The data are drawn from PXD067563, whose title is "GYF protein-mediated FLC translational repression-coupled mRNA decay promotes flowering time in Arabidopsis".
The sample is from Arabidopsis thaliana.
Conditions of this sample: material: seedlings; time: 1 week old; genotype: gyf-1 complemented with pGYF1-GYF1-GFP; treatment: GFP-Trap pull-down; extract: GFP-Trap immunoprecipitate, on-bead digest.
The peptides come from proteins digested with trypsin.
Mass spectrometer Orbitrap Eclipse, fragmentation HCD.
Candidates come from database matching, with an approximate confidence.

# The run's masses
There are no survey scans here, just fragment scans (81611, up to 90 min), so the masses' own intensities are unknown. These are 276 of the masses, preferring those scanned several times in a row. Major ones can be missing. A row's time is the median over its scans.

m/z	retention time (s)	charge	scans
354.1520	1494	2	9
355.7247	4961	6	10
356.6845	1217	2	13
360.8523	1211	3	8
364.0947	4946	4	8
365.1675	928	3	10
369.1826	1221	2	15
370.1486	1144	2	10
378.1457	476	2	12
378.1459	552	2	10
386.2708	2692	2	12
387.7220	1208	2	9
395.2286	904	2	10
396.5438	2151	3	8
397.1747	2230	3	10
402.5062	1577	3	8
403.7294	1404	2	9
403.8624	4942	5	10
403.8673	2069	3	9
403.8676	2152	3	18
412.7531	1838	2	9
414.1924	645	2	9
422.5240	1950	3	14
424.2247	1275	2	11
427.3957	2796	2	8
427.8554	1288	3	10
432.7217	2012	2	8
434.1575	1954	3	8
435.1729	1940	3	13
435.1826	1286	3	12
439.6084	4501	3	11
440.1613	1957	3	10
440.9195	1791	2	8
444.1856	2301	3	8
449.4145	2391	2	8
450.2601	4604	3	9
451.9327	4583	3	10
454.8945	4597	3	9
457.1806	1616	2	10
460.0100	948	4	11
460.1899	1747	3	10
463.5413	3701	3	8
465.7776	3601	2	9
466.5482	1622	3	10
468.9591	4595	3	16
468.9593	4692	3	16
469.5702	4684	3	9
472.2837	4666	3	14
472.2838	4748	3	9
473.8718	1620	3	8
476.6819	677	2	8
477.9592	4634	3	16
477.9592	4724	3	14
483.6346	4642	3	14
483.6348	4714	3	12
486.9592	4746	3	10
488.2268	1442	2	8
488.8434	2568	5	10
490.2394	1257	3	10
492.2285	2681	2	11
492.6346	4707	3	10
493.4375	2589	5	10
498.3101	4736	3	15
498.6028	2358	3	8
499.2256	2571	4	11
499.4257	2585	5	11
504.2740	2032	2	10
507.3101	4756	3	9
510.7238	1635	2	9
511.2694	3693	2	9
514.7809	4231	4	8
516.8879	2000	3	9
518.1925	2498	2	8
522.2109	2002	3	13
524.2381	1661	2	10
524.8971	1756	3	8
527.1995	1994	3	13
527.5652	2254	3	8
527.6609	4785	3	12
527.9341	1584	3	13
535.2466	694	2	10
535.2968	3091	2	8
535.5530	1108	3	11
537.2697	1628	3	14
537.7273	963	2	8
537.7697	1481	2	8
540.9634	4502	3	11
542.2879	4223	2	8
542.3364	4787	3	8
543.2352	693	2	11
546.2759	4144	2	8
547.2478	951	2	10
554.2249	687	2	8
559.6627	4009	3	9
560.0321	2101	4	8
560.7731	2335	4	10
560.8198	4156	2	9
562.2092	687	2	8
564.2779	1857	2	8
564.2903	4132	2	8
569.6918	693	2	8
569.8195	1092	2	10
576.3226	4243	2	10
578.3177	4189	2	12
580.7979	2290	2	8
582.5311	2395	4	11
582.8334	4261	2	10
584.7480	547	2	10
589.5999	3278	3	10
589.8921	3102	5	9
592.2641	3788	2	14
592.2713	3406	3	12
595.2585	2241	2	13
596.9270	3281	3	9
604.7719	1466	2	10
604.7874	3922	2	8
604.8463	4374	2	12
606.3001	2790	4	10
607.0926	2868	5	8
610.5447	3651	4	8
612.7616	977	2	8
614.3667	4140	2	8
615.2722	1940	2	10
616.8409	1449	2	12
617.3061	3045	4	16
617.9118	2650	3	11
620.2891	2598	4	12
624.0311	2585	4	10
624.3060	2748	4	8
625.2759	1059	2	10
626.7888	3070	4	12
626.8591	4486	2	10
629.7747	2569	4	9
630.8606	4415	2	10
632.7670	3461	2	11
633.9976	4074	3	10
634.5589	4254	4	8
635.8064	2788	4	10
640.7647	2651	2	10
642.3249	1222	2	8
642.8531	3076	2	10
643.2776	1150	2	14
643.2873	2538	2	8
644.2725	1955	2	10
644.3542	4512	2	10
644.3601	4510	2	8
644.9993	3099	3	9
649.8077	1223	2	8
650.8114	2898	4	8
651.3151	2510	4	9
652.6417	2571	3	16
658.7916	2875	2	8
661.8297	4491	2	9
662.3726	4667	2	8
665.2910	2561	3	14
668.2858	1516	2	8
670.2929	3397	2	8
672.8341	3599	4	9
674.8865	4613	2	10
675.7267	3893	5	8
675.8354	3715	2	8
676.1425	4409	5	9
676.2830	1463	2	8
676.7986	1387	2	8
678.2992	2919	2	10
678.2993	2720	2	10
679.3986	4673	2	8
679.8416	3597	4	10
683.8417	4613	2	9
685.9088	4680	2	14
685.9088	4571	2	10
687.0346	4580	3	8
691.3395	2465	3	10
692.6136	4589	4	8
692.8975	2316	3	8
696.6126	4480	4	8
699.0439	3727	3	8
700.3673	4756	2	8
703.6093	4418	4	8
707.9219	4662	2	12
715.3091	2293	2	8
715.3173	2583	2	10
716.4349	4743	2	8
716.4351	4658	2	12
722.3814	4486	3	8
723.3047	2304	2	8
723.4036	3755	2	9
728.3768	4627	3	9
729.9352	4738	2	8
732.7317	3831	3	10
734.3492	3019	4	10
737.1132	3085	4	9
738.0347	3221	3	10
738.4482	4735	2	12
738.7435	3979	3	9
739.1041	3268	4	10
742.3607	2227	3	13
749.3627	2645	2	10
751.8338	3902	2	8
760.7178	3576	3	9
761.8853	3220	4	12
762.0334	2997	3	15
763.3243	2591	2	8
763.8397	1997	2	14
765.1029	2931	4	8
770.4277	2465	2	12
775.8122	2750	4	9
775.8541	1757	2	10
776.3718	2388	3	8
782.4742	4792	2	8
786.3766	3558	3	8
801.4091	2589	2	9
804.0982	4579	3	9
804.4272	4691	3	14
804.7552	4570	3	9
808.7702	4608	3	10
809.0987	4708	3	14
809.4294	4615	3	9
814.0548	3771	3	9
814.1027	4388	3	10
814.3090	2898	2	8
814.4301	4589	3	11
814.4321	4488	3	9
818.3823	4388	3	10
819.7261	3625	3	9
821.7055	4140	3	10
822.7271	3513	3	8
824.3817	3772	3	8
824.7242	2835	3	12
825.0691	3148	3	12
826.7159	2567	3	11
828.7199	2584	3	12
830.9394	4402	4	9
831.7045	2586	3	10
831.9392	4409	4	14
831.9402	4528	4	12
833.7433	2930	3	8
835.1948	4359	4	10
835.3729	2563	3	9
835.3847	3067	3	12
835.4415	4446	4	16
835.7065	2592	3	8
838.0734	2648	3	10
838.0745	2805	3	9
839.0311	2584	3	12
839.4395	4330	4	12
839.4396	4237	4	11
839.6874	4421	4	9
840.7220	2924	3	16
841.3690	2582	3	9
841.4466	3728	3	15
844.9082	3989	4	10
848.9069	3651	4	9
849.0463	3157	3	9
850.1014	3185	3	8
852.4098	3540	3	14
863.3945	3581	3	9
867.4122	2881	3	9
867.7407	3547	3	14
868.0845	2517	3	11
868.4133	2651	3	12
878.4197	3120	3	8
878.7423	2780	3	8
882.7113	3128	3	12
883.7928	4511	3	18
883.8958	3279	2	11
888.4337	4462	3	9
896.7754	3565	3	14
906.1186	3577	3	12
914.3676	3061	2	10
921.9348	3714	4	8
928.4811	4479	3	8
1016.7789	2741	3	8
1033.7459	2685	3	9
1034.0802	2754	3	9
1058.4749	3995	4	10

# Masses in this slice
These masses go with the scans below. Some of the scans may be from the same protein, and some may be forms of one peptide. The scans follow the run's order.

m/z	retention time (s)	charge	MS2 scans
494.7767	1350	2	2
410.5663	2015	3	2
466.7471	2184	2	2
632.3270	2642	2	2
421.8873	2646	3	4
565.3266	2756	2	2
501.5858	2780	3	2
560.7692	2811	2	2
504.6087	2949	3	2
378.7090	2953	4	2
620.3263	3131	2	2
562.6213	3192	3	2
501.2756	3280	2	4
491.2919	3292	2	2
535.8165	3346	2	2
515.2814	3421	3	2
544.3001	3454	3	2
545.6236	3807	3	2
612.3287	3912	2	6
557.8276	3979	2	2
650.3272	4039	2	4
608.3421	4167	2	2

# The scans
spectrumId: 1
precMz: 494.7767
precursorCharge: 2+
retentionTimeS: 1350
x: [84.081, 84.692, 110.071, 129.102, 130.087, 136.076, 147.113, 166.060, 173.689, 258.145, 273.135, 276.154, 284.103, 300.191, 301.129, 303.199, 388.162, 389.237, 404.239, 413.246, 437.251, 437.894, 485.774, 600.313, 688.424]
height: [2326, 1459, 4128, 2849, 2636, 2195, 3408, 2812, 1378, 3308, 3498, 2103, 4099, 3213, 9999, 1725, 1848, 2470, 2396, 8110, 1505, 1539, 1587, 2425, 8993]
Rank 1: YHSLVIEK 99%
From: Anthranilate synthase beta subunit 1, chloroplastic (ASB1, Q42565) (or a close relative)
Fragment matches: 84.081 [immonium K-17] | 110.071 [immonium H] | 129.102 [y1-18] | 130.087 [y1-17] | 136.076 [immonium Y] | 147.113 [y1] | 258.145 [y2-18] | 273.135 [a2] | 276.154 [y2] | 300.191 [internal-SLV] | 301.129 [b2] | 388.162 [b3] | 389.237 [y3] | 404.239 [y7-18^2] | 413.246 [y7^2] | 437.251 [internal-HSLV] | 485.774 [p-18^2] | 600.313 [b5] | 688.424 [y6]

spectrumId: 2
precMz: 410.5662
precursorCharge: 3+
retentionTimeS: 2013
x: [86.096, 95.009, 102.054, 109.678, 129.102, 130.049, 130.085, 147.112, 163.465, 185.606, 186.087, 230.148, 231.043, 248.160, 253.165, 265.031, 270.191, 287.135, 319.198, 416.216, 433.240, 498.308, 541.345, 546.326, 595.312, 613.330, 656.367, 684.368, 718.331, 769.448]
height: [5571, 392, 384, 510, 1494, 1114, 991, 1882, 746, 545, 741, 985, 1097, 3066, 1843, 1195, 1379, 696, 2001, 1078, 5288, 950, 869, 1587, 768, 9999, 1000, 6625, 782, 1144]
Rank 1: LRVEDALNATK 99%
From: Chaperonin 60 subunit beta 2, chloroplastic (CPN60B2, Q9LJE4) (or a close relative)
Fragment matches: 86.096 [immonium L/I] | 102.054 [immonium E] | 129.102 [y1-18] | 130.085 [y1-17] | 147.112 [y1] | 186.087 [internal-NA] | 230.148 [y2-18] | 248.160 [y2] | 253.165 [b2-17] | 270.191 [b2] | 287.135 [internal-NAT] | 319.198 [y3] | 416.216 [y4-17] | 433.240 [y4] | 498.308 [b4] | 546.326 [y5] | 595.312 [b5-18] | 613.330 [b5] | 684.368 [b6]

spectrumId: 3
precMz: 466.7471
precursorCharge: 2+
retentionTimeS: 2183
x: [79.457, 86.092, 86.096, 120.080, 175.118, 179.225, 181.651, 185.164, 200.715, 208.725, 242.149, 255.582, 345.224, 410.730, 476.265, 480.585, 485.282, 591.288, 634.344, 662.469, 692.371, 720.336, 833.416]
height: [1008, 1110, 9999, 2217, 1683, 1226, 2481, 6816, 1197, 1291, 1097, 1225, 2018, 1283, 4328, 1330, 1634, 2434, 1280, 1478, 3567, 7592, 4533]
Rank 1: VLEDMGLR 99%
From: Glutamate--tRNA ligase, cytoplasmic (At5g26710, O82462)
Fragment matches: 86.096 [immonium L/I] | 175.118 [y1] | 185.164 [a2] | 345.224 [y3] | 476.265 [y4] | 591.288 [y5] | 720.336 [y6] | 833.416 [y7]

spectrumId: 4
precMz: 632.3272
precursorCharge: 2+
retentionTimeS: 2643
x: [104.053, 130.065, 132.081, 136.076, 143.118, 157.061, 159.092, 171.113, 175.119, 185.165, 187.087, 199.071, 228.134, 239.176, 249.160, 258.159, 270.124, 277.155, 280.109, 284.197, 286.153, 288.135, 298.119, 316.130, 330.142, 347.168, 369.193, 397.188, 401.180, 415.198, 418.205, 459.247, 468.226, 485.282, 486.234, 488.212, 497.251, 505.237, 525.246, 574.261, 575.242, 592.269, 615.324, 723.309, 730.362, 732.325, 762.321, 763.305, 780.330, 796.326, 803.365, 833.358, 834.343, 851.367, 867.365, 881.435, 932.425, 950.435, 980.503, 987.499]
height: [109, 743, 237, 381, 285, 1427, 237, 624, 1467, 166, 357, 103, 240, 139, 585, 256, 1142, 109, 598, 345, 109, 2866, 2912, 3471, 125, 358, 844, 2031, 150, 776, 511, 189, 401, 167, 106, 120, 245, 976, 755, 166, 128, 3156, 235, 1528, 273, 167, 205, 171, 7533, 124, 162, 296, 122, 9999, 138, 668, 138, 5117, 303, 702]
Rank 1: YIGSLVGDFHR 90%
From: Fructose-1,6-bisphosphatase 1, chloroplastic (CFBP1, P25851)
Fragment matches: 136.076 [immonium Y] | 175.119 [y1] | 249.160 [a2] | 277.155 [b2] | 459.247 [y3] | 730.362 [y6] | 987.499 [y9]

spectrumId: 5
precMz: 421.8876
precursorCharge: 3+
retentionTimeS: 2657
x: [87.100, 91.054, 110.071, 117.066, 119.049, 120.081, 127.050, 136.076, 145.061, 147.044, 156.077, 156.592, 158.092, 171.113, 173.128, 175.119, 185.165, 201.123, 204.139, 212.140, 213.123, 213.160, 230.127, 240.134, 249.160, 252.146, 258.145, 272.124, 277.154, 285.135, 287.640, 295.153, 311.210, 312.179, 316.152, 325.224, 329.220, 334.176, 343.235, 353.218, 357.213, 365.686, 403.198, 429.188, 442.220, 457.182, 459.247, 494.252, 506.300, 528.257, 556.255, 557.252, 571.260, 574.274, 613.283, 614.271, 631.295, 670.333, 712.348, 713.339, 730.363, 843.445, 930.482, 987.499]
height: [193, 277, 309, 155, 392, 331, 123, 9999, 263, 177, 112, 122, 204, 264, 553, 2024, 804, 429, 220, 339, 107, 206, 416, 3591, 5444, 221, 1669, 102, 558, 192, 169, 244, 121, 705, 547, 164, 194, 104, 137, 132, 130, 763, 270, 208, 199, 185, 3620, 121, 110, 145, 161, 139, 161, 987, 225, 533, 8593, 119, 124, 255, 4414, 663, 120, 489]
The same neutral mass as scan 4, in a different charge state and at about the same time. Shared peaks include that scan's b2, y1, y3, y6 and y9.
Rank 1: YIGSLVGDFHR 99%
From: Fructose-1,6-bisphosphatase 1, chloroplastic (CFBP1, P25851)
Fragment matches: 110.071 [immonium H] | 117.066 [internal-GS-28] | 120.081 [immonium F] | 127.050 [internal-GS-18] | 136.076 [immonium Y] | 145.061 [internal-GS] | 156.592 [y2^2] | 158.092 [y1-17] | 171.113 [internal-IG] | 173.128 [internal-SL-28] | 175.119 [y1] | 185.165 [internal-LV-28] | 201.123 [internal-SL] | 213.160 [internal-LV] | 230.127 [y3^2] | 240.134 [internal-IGS-18] | 249.160 [a2] | 258.145 [internal-IGS] | 272.124 [internal-VGD] | 277.154 [b2] | 285.135 [internal-FH] | 287.640 [y4^2] | 295.153 [y2-17] | 312.179 [y2] | 316.152 [y5^2] | 334.176 [b3] | 357.213 [internal-GSLV] | 365.686 [y6^2] | 403.198 [b4-18] | 442.220 [y3-17] | 457.182 [internal-GDFH] | 459.247 [y3] | 494.252 [y9^2] | 557.252 [y4-17] | 574.274 [y4] | 613.283 [y5-18] | 614.271 [y5-17] | 631.295 [y5] | 712.348 [y6-18] | 713.339 [y6-17] | 730.363 [y6] | 843.445 [y7] | 930.482 [y8] | 987.499 [y9]

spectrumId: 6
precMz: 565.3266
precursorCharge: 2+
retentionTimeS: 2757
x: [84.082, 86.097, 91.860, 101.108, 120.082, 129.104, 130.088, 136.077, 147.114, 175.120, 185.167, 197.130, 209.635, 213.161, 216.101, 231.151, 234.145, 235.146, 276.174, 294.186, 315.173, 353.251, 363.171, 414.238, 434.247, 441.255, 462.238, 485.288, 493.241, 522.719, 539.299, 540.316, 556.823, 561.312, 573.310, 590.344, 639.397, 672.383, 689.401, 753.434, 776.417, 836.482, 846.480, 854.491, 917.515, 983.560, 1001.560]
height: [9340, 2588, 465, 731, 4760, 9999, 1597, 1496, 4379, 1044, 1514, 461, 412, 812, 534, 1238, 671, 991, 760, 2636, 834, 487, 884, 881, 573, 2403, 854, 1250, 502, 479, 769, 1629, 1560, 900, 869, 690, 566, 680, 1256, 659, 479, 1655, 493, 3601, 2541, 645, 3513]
Rank 1: KFTNVVFFK 99%
From: Thioredoxin H5 (TRX5, Q39241)
Fragment matches: 84.082 [immonium K-17] | 101.108 [a1] | 120.082 [immonium F] | 129.104 [y1-18] | 130.088 [y1-17] | 147.114 [y1] | 216.101 [internal-TN] | 276.174 [b2] | 294.186 [y2] | 315.173 [internal-TNV] | 363.171 [internal-FTN] | 414.238 [internal-TNVV] | 441.255 [y3] | 462.238 [internal-FTNV] | 540.316 [y4] | 556.823 [p-17^2] | 573.310 [b5-17] | 590.344 [b5] | 639.397 [y5] | 672.383 [b6-17] | 689.401 [b6] | 753.434 [y6] | 836.482 [b7] | 854.491 [y7] | 983.560 [b8] | 1001.560 [y8]

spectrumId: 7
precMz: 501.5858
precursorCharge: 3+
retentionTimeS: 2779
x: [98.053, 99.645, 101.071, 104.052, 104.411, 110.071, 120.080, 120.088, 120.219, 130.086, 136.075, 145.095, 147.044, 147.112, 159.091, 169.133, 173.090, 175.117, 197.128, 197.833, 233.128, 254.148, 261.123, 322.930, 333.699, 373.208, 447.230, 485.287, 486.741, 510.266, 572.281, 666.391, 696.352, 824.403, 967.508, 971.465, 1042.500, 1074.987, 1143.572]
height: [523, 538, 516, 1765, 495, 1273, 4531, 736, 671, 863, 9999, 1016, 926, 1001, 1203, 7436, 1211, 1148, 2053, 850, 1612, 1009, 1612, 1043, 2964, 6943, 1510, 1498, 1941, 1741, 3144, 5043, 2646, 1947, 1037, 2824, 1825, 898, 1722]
Rank 1: YPVTAFQWHPEK 99%
From: Probable gamma-glutamyl hydrolase 3 (GGH3, Q9ZV85)
Fragment matches: 101.071 [immonium Q] | 110.071 [immonium H] | 120.080 [immonium F] | 130.086 [y1-17] | 136.075 [immonium Y] | 145.095 [internal-TA-28] | 147.112 [y1] | 159.091 [immonium W] | 169.133 [internal-PV-28] | 173.090 [internal-TA] | 197.128 [internal-PV] | 233.128 [a2] | 261.123 [b2] | 373.208 [y3] | 447.230 [y11^3] | 510.266 [y4] | 572.281 [y9^2] | 824.403 [y6] | 971.465 [y7] | 1042.500 [y8]

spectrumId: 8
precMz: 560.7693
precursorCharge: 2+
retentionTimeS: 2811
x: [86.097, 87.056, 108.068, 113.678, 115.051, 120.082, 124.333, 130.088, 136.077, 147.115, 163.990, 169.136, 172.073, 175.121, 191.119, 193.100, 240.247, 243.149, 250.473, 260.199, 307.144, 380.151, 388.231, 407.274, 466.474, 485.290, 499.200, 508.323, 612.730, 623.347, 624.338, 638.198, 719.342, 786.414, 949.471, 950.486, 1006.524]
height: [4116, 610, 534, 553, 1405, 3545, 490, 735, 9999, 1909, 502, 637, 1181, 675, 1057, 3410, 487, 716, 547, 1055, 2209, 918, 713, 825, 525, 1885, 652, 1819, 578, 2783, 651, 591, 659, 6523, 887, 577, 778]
Rank 1: GGGYYDTFLK 99%
From: 5-formyltetrahydrofolate cyclo-ligase, mitochondrial (5FCL, Q8L539)
Fragment matches: 86.097 [immonium L/I] | 87.056 [a2] | 115.051 [b2] | 120.082 [immonium F] | 130.088 [y1-17] | 136.077 [immonium Y] | 147.115 [y1] | 172.073 [b3] | 260.199 [y2] | 380.151 [internal-YDT] | 407.274 [y3] | 508.323 [y4] | 623.347 [y5] | 786.414 [y6] | 949.471 [y7]

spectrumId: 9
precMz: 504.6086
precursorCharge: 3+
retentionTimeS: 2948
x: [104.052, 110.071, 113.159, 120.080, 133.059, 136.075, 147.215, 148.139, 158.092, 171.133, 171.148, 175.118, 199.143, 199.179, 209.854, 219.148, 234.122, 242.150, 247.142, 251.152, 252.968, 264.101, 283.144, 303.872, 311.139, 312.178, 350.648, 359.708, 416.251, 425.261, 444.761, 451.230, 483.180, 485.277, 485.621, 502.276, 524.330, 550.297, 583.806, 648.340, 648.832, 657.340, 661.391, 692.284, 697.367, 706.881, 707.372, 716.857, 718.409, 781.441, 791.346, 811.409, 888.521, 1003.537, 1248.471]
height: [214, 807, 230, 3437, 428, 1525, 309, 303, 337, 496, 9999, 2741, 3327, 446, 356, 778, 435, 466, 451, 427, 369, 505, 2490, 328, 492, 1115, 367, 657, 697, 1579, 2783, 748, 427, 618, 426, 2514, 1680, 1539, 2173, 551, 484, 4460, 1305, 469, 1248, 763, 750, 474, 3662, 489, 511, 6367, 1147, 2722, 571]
Rank 1: VVFYDGLGHVLHR 99%
From: Purple acid phosphatase 8 (PAP8, Q8VYZ2)
Fragment matches: 110.071 [immonium H] | 120.080 [immonium F] | 136.075 [immonium Y] | 158.092 [y1-17] | 171.148 [a2] | 175.118 [y1] | 199.143 [b2] | 219.148 [internal-VF-28] | 247.142 [internal-VF] | 251.152 [internal-LH] | 283.144 [internal-FY-28] | 311.139 [internal-FY] | 312.178 [y2] | 359.708 [y6^2] | 416.251 [y7^2] | 425.261 [y3] | 444.761 [y8^2] | 502.276 [y9^2] | 524.330 [y4] | 583.806 [y10^2] | 648.340 [y11-18^2] | 648.832 [y11-17^2] | 657.340 [y11^2] | 661.391 [y5] | 706.881 [y12^2] | 718.409 [y6] | 888.521 [y8] | 1003.537 [y9]
Probably co-isolated: VVNFVFER (2+), giving 451.230 [y3] | 550.297 [y4] | 697.367 [y5] | 811.409 [y6]

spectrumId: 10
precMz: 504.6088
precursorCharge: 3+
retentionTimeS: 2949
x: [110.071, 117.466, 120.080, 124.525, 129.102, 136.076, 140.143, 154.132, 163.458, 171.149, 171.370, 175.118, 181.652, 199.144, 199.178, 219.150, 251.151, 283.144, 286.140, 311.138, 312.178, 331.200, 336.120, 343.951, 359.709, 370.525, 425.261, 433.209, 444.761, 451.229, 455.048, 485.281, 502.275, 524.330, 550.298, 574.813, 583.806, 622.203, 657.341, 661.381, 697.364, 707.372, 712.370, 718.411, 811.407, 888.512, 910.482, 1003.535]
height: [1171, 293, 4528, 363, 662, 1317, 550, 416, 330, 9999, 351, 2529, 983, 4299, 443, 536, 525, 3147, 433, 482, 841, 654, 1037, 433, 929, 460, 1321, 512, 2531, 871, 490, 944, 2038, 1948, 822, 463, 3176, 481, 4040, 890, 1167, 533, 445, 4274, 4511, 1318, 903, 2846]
Same precursor as scan 9 and at about the same time. Recurring here: scan 9's y6, y6^2, y8, y8^2, y9, y9^2, y10^2 and y11^2.
Rank 1: VVFYDGLGHVLHR 99%
From: Purple acid phosphatase 8 (PAP8, Q8VYZ2)
Fragment matches: 110.071 [immonium H] | 120.080 [immonium F] | 136.076 [immonium Y] | 171.149 [a2] | 175.118 [y1] | 199.144 [b2] | 251.151 [internal-LH] | 283.144 [internal-FY-28] | 286.140 [internal-DGL] | 311.138 [internal-FY] | 312.178 [y2] | 331.200 [y5^2] | 336.120 [internal-YDG] | 359.709 [y6^2] | 425.261 [y3] | 444.761 [y8^2] | 502.275 [y9^2] | 524.330 [y4] | 583.806 [y10^2] | 657.341 [y11^2] | 661.381 [y5] | 718.411 [y6] | 888.512 [y8] | 1003.535 [y9]
Probably co-isolated: VVNFVFER (2+), giving 451.229 [y3] | 550.298 [y4] | 697.364 [y5] | 811.407 [y6] | 910.482 [y7]

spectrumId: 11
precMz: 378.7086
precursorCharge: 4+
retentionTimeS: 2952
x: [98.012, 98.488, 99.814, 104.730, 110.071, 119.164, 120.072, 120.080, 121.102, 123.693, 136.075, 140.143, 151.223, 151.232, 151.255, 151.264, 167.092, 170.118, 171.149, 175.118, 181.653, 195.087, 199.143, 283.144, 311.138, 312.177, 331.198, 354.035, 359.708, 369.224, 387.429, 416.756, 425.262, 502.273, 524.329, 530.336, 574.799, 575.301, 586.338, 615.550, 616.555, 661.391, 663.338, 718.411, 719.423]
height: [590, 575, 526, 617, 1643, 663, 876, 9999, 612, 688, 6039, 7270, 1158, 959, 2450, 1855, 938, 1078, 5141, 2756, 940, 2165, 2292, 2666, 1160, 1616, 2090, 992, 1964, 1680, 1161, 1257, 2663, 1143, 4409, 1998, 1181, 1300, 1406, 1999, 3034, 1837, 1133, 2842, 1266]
The same neutral mass as scan 10, in a different charge state and at about the same time. The peaks in common include that scan's y2, y3, y4, y5, y5^2, y6, y6^2 and y9^2.
Rank 1: VVFYDGLGHVLHR 99%
From: Purple acid phosphatase 8 (PAP8, Q8VYZ2)
Fragment matches: 104.730 [y2^3] | 110.071 [immonium H] | 120.080 [immonium F] | 136.075 [immonium Y] | 167.092 [internal-GH-28] | 171.149 [a2] | 175.118 [y1] | 195.087 [internal-GH] | 199.143 [b2] | 283.144 [internal-FY-28] | 311.138 [internal-FY] | 312.177 [y2] | 331.198 [y5^2] | 359.708 [y6^2] | 425.262 [y3] | 502.273 [y9^2] | 524.329 [y4] | 574.799 [y10-18^2] | 575.301 [y10-18^2+i] | 661.391 [y5] | 718.411 [y6]

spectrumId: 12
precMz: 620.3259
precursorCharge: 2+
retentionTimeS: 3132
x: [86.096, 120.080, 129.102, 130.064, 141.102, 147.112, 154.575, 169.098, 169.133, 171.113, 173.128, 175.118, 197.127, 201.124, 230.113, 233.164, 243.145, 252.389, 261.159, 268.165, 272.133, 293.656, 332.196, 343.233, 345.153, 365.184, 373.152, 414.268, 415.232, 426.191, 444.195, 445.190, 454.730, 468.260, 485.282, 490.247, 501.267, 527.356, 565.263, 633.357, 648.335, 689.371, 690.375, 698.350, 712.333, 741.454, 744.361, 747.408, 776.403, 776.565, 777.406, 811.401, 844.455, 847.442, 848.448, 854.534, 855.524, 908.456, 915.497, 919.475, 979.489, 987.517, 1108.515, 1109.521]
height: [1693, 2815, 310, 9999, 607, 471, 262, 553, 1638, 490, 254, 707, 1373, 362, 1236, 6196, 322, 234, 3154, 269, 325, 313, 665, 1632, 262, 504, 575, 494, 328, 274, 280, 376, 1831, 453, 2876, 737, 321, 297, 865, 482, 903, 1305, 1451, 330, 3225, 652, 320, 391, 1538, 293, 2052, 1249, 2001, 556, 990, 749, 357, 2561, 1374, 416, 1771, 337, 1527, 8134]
Rank 1: FIAPVFAEM[Oxidation]AK 99%
From: Thioredoxin H5 (TRX5, Q39241)
Fragment matches: 86.096 [immonium L/I] | 120.080 [immonium F] | 129.102 [y1-18] | 147.112 [y1] | 201.124 [y2-17] | 233.164 [a2] | 243.145 [b2-18] | 261.159 [b2] | 268.165 [internal-APV] | 332.196 [b3] | 365.184 [y3] | 415.232 [internal-APVF] | 454.730 [y8^2] | 490.247 [y9^2] | 501.267 [y5-64] | 565.263 [y5] | 648.335 [y6-64] | 712.333 [y6] | 811.401 [y7] | 844.455 [y8-64] | 908.456 [y8] | 915.497 [y9-64] | 979.489 [y9]

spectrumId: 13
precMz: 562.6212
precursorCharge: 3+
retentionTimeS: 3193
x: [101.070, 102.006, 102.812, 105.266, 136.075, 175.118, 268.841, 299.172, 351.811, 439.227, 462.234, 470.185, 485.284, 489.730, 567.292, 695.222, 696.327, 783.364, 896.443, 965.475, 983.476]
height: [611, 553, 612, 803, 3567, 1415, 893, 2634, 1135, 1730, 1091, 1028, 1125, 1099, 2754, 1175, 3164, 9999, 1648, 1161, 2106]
Rank 1: LNALYQSLSEQYTR 99%
From: N-terminal acetyltransferase A complex auxiliary subunit NAA15 (NAA15, Q8VZM1)
Fragment matches: 101.070 [immonium Q] | 136.075 [immonium Y] | 175.118 [y1] | 299.172 [b3] | 439.227 [y3] | 462.234 [internal-NALY] | 567.292 [y4] | 696.327 [y5] | 783.364 [y6] | 896.443 [y7] | 965.475 [y8-18] | 983.476 [y8]

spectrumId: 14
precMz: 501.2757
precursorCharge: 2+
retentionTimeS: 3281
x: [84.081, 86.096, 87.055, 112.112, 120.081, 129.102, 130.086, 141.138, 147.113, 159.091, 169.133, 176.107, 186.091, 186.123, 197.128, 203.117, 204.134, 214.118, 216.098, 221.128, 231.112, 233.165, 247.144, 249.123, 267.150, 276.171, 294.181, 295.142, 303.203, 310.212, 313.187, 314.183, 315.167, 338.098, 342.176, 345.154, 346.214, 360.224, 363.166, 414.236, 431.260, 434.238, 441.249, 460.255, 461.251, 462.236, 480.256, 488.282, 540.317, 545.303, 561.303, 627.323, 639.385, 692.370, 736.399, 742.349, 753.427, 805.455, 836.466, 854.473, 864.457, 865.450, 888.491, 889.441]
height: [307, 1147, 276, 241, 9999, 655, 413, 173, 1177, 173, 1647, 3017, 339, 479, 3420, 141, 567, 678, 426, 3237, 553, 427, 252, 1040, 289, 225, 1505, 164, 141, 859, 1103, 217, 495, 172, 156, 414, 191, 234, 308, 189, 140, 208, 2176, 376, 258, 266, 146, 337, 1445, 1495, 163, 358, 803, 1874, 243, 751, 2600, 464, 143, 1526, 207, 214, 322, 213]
Compared with scan 6, this peptide measures about 128.10 Da lighter. Recurring here: that scan's y1, y2, y3, y4, y5, y6 and y7. Shifted by that mass: scan 6's b5 to 462.236 (b4 here), b6 to 561.303 (b5 here).
Rank 1: FTNVVFFK 99%
From: Thioredoxin H5 (TRX5, Q39241)
Fragment matches: 84.081 [immonium K-17] | 87.055 [immonium N] | 120.081 [immonium F] | 129.102 [y1-18] | 130.086 [y1-17] | 147.113 [y1] | 186.123 [internal-NV-28] | 214.118 [internal-NV] | 216.098 [internal-TN] | 221.128 [a2] | 231.112 [b2-18] | 247.144 [internal-VF] | 249.123 [b2] | 267.150 [internal-FF-28] | 276.171 [y2-18] | 294.181 [y2] | 295.142 [internal-FF] | 313.187 [internal-NVV] | 315.167 [internal-TNV] | 345.154 [b3-18] | 346.214 [internal-VVF] | 363.166 [b3] | 414.236 [internal-TNVV] | 434.238 [a4] | 441.249 [y3] | 460.255 [internal-NVVF] | 462.236 [b4] | 540.317 [y4] | 561.303 [b5] | 639.385 [y5] | 736.399 [y6-17] | 753.427 [y6] | 836.466 [y7-18] | 854.473 [y7]

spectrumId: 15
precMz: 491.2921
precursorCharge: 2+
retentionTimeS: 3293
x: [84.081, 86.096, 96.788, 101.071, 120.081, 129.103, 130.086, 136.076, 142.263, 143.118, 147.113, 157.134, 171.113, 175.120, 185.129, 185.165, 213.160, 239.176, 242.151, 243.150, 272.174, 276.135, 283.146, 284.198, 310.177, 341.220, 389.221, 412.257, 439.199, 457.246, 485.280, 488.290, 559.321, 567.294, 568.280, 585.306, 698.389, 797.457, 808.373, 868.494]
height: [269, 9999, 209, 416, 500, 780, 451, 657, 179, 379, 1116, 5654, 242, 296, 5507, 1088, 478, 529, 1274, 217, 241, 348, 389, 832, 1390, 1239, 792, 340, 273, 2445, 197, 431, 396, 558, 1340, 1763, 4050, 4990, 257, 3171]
Rank 1: LAVLQFYK 99%
From: Ubiquitin-ribosomal protein eS31z fusion protein (RPS27AA, P59271) (or a close relative)
Fragment matches: 84.081 [immonium K-17] | 86.096 [immonium L/I] | 101.071 [immonium Q] | 120.081 [immonium F] | 129.103 [y1-18] | 130.086 [y1-17] | 136.076 [immonium Y] | 143.118 [internal-AV-28] | 147.113 [y1] | 157.134 [a2] | 171.113 [internal-AV] | 185.129 [b2] | 185.165 [internal-VL-28] | 213.160 [internal-VL] | 242.151 [internal-LQ] | 276.135 [internal-QF] | 284.198 [b3] | 310.177 [y2] | 341.220 [internal-VLQ] | 389.221 [internal-LQF] | 412.257 [internal-AVLQ] | 439.199 [internal-QFY] | 457.246 [y3] | 488.290 [internal-VLQF] | 567.294 [y4-18] | 568.280 [y4-17] | 585.306 [y4] | 698.389 [y5] | 797.457 [y6] | 868.494 [y7]

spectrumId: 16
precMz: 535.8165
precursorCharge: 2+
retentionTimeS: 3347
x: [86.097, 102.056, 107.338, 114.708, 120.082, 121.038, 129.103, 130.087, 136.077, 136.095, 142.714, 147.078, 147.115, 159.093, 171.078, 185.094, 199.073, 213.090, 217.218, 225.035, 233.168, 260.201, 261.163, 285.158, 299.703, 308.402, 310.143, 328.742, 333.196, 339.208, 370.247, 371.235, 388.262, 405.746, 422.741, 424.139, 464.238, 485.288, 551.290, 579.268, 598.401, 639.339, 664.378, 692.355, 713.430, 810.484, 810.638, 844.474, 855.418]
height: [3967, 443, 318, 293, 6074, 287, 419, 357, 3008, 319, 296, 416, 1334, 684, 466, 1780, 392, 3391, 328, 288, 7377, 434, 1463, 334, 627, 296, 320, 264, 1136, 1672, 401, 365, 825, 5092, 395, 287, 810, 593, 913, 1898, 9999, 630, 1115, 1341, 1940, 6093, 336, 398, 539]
Rank 1: FLPDPIQIK 99%
From: Protein TIC 22, chloroplastic (TIC22, Q9SZB2)
Fragment matches: 86.097 [immonium L/I] | 120.082 [immonium F] | 129.103 [y1-18] | 130.087 [y1-17] | 147.115 [y1] | 185.094 [internal-PD-28] | 213.090 [internal-PD] | 233.168 [a2] | 260.201 [y2] | 261.163 [b2] | 299.703 [y5^2] | 310.143 [internal-PDP] | 339.208 [internal-PIQ] | 371.235 [y3-17] | 388.262 [y3] | 405.746 [y7^2] | 551.290 [internal-PDPIQ] | 598.401 [y5] | 664.378 [internal-PDPIQI] | 713.430 [y6] | 810.484 [y7]

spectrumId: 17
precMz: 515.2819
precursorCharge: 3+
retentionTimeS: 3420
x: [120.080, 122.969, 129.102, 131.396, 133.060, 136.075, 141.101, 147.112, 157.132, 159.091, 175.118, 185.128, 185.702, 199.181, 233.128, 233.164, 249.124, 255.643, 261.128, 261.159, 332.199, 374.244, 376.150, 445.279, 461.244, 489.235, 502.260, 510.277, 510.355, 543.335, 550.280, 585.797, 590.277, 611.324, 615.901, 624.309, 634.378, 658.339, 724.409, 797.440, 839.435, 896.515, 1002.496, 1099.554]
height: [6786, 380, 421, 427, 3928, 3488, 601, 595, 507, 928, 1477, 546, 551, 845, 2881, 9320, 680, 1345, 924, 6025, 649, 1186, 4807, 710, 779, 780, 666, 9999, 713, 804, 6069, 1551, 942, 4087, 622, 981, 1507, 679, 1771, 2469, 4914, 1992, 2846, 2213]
Rank 1: LFLAPYDLTPTHR 99%
From: Vacuolar protein sorting-associated protein 26B (VPS26B, Q9T091)
Fragment matches: 120.080 [immonium F] | 136.075 [immonium Y] | 157.132 [internal-LA-28] | 175.118 [y1] | 185.128 [internal-LA] | 233.164 [a2] | 255.643 [y4^2] | 261.159 [b2] | 332.199 [internal-FLA] | 374.244 [b3] | 376.150 [internal-PYD] | 445.279 [b4] | 489.235 [internal-PYDL] | 510.277 [y4] | 550.280 [y9^2] | 585.797 [y10^2] | 590.277 [internal-PYDLT] | 611.324 [y5] | 724.409 [y6] | 839.435 [y7] | 1002.496 [y8] | 1099.554 [y9]

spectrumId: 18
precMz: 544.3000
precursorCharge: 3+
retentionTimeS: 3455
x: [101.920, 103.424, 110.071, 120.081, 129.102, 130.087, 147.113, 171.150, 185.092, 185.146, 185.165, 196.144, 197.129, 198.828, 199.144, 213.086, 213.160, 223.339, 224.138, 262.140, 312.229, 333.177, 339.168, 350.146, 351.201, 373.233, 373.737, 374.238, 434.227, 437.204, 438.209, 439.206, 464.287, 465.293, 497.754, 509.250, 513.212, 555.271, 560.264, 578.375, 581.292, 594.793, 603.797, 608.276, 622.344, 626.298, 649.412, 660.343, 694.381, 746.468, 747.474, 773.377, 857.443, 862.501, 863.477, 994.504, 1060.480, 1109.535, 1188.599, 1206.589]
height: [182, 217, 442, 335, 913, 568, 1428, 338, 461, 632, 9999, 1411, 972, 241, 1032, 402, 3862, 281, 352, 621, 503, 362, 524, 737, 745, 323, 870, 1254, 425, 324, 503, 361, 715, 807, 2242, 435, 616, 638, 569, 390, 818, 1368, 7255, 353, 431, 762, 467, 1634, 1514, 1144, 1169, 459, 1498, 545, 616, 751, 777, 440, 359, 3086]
Rank 1: IVVIPDHYIFTADK 99%
From: 3-isopropylmalate dehydratase large subunit, chloroplastic (IIL1, Q94AR8)
Fragment matches: 110.071 [immonium H] | 120.081 [immonium F] | 129.102 [y1-18] | 130.087 [y1-17] | 147.113 [y1] | 171.150 [internal-VV-28] | 185.092 [internal-PD-28] | 185.165 [a2] | 199.144 [internal-VV] | 213.086 [internal-PD] | 213.160 [b2] | 262.140 [y2] | 312.229 [b3] | 333.177 [y3] | 350.146 [internal-PDH] | 434.227 [y4] | 497.754 [y8^2] | 513.212 [internal-PDHY] | 555.271 [y9^2] | 581.292 [y5] | 594.793 [y10-18^2] | 603.797 [y10^2] | 626.298 [internal-PDHYI] | 660.343 [y11^2] | 694.381 [y6] | 857.443 [y7] | 994.504 [y8] | 1109.535 [y9] | 1206.589 [y10]

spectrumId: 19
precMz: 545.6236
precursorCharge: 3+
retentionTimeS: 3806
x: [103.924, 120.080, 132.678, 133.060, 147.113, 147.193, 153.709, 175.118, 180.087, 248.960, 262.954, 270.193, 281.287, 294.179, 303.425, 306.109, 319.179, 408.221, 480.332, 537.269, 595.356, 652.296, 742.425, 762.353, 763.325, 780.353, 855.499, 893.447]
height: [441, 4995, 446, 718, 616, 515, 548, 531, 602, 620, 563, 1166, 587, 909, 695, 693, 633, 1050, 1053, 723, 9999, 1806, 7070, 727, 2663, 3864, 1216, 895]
Rank 1: RIPLDFLQDENFK 99%
From: N-terminal acetyltransferase A complex auxiliary subunit NAA15 (NAA15, Q8VZM1)
Fragment matches: 120.080 [immonium F] | 147.113 [y1] | 175.118 [b3-18^2] | 270.193 [b2] | 294.179 [y2] | 408.221 [y3] | 480.332 [b4] | 537.269 [y4] | 595.356 [b5] | 652.296 [y5] | 742.425 [b6] | 762.353 [y6-18] | 763.325 [y6-17] | 780.353 [y6] | 855.499 [b7] | 893.447 [y7]

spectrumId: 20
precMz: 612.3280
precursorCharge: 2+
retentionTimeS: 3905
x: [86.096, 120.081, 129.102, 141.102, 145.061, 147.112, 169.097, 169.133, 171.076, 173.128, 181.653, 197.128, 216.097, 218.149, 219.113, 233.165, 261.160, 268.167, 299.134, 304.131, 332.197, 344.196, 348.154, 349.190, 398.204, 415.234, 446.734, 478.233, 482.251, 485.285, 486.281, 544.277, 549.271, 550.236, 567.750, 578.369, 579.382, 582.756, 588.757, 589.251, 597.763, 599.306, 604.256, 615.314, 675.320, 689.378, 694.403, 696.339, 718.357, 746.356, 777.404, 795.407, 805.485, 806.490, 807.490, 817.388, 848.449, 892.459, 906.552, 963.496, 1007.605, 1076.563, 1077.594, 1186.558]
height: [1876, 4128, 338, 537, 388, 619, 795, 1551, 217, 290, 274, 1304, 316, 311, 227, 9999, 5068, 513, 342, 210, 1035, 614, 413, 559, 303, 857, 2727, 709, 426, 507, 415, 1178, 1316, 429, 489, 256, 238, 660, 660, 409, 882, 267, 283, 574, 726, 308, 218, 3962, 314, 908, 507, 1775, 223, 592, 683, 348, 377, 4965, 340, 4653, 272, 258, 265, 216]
Compared with scan 12, the neutral mass is about 16.00 Da lighter. Shared peaks include scan 12's b2, b3 and y1. Shifted by that mass: scan 12's y3 to 349.190, y5 to 549.271, y6 to 696.339, y7 to 795.407, y8 to 892.459.
Rank 1: FIAPVFAEMAK 99%
From: Thioredoxin H5 (TRX5, Q39241)
Fragment matches: 86.096 [immonium L/I] | 120.081 [immonium F] | 129.102 [y1-18] | 141.102 [internal-AP-28] | 147.112 [y1] | 169.097 [internal-AP] | 169.133 [internal-PV-28] | 197.128 [internal-PV] | 218.149 [y2] | 219.113 [internal-FA] | 233.165 [a2] | 261.160 [b2] | 268.167 [internal-APV] | 332.197 [b3] | 344.196 [internal-PVF] | 348.154 [internal-FAE] | 349.190 [y3] | 398.204 [y7^2] | 415.234 [internal-APVF] | 446.734 [y8^2] | 478.233 [y4] | 482.251 [y9^2] | 544.277 [internal-PVFAE] | 549.271 [y5] | 675.320 [internal-PVFAEM] | 696.339 [y6] | 795.407 [y7] | 892.459 [y8] | 963.496 [y9]

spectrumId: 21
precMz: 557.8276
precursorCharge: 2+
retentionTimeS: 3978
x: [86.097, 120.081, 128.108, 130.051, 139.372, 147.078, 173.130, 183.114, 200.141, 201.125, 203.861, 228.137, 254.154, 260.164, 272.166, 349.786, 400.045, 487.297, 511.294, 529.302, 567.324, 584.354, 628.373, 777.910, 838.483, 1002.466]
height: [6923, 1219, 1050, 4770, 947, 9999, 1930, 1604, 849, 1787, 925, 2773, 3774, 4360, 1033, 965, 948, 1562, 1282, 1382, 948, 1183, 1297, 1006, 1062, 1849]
Rank 1: VTALSGVLNLQ 99%
From: Glutamate--tRNA ligase, cytoplasmic (At5g26710, O82462)
Fragment matches: 86.097 [immonium L/I] | 130.051 [y1-17] | 147.078 [y1] | 173.130 [a2] | 183.114 [b2-18] | 200.141 [internal-LN-28] | 201.125 [b2] | 228.137 [internal-LN] | 254.154 [b3-18] | 260.164 [y2] | 272.166 [b3] | 487.297 [y4] | 511.294 [b6-18] | 529.302 [b6] | 628.373 [b7] | 838.483 [b9-17]

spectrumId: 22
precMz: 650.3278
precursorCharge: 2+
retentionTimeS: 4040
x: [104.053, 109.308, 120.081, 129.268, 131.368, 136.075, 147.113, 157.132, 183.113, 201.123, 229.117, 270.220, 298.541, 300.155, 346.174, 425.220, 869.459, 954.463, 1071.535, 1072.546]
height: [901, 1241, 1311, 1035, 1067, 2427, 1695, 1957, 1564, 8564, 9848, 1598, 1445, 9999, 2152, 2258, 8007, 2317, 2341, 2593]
Rank 1: VEAMPTFVFMK 99%
From: Thioredoxin H5 (TRX5, Q39241)
Fragment matches: 104.053 [immonium M] | 120.081 [immonium F] | 147.113 [y1] | 201.123 [a2] | 229.117 [b2] | 300.155 [b3] | 346.174 [internal-PTF] | 425.220 [y3] | 869.459 [y7] | 1071.535 [y9] | 1072.546 [y9+i]

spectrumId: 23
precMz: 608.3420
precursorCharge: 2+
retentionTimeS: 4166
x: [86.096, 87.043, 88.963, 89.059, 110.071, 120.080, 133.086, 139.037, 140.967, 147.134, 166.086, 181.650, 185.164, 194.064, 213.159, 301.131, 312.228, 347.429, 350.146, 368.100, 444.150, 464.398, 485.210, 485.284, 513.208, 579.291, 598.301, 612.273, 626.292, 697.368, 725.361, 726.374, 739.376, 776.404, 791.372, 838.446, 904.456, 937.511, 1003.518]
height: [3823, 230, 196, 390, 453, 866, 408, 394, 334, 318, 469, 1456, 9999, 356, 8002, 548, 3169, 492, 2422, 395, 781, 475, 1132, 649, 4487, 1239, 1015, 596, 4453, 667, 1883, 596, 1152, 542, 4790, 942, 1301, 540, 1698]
Against scan 18, the neutral mass is about 415.21 Da lighter. Recurring here: scan 18's b2 and b3. Shifted by that mass: scan 18's y5 to 166.086 (y1 here), y8 to 579.291 (y4 here), y10 to 791.372 (y6 here).
Rank 1: IVVIPDHYIF 99%
From: 3-isopropylmalate dehydratase large subunit, chloroplastic (IIL1, Q94AR8)
Fragment matches: 86.096 [immonium L/I] | 110.071 [immonium H] | 120.080 [immonium F] | 166.086 [y1] | 185.164 [a2] | 213.159 [b2] | 301.131 [internal-HY] | 312.228 [b3] | 350.146 [internal-PDH] | 513.208 [internal-PDHY] | 579.291 [y4] | 626.292 [internal-PDHYI] | 791.372 [y6] | 904.456 [y7] | 937.511 [b8] | 1003.518 [y8]

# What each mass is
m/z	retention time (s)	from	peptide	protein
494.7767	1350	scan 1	YHSLVIEK	ASB1 (or a close relative)
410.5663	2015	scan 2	LRVEDALNATK	CPN60B2 (or a close relative)
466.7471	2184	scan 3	VLEDMGLR	At5g26710
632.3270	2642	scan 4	YIGSLVGDFHR	CFBP1
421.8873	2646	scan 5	YIGSLVGDFHR	CFBP1
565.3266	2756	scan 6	KFTNVVFFK	TRX5
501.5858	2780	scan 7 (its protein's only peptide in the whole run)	YPVTAFQWHPEK	GGH3 (rests on one peptide)
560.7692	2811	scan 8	GGGYYDTFLK	5FCL
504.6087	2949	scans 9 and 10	VVFYDGLGHVLHR	PAP8
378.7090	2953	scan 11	VVFYDGLGHVLHR	PAP8
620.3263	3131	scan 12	FIAPVFAEM[Oxidation]AK	TRX5
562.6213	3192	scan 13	LNALYQSLSEQYTR	NAA15
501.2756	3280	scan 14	FTNVVFFK	TRX5
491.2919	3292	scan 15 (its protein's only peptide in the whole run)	LAVLQFYK	RPS27AA (or a close relative) (rests on one peptide)
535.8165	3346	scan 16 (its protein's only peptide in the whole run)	FLPDPIQIK	TIC22 (rests on one peptide)
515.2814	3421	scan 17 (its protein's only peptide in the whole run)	LFLAPYDLTPTHR	VPS26B (rests on one peptide)
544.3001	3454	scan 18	IVVIPDHYIFTADK	IIL1
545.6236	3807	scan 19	RIPLDFLQDENFK	NAA15
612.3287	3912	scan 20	FIAPVFAEMAK	TRX5
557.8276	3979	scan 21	VTALSGVLNLQ	At5g26710
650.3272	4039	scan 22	VEAMPTFVFMK	TRX5
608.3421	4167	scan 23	IVVIPDHYIF	IIL1

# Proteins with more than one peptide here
- Scans 3 and 21: 2 peptides of Glutamate--tRNA ligase, cytoplasmic (At5g26710, O82462). These scans cover residues 425-432 and 605-615 of its 719 residues.
- Scans 6, 12, 14, 20 and 22: 4 peptides of Thioredoxin H5 (TRX5, Q39241). These scans cover residues 44-63 and 78-88 of its 118 residues.
- Scans 13 and 19: 2 peptides of N-terminal acetyltransferase A complex auxiliary subunit NAA15 (NAA15, Q8VZM1). These scans cover residues 284-297 and 303-315 of its 897 residues.
- Scans 18 and 23: 2 peptides of 3-isopropylmalate dehydratase large subunit, chloroplastic (IIL1, Q94AR8). These scans cover residues 126-139 of its 509 residues.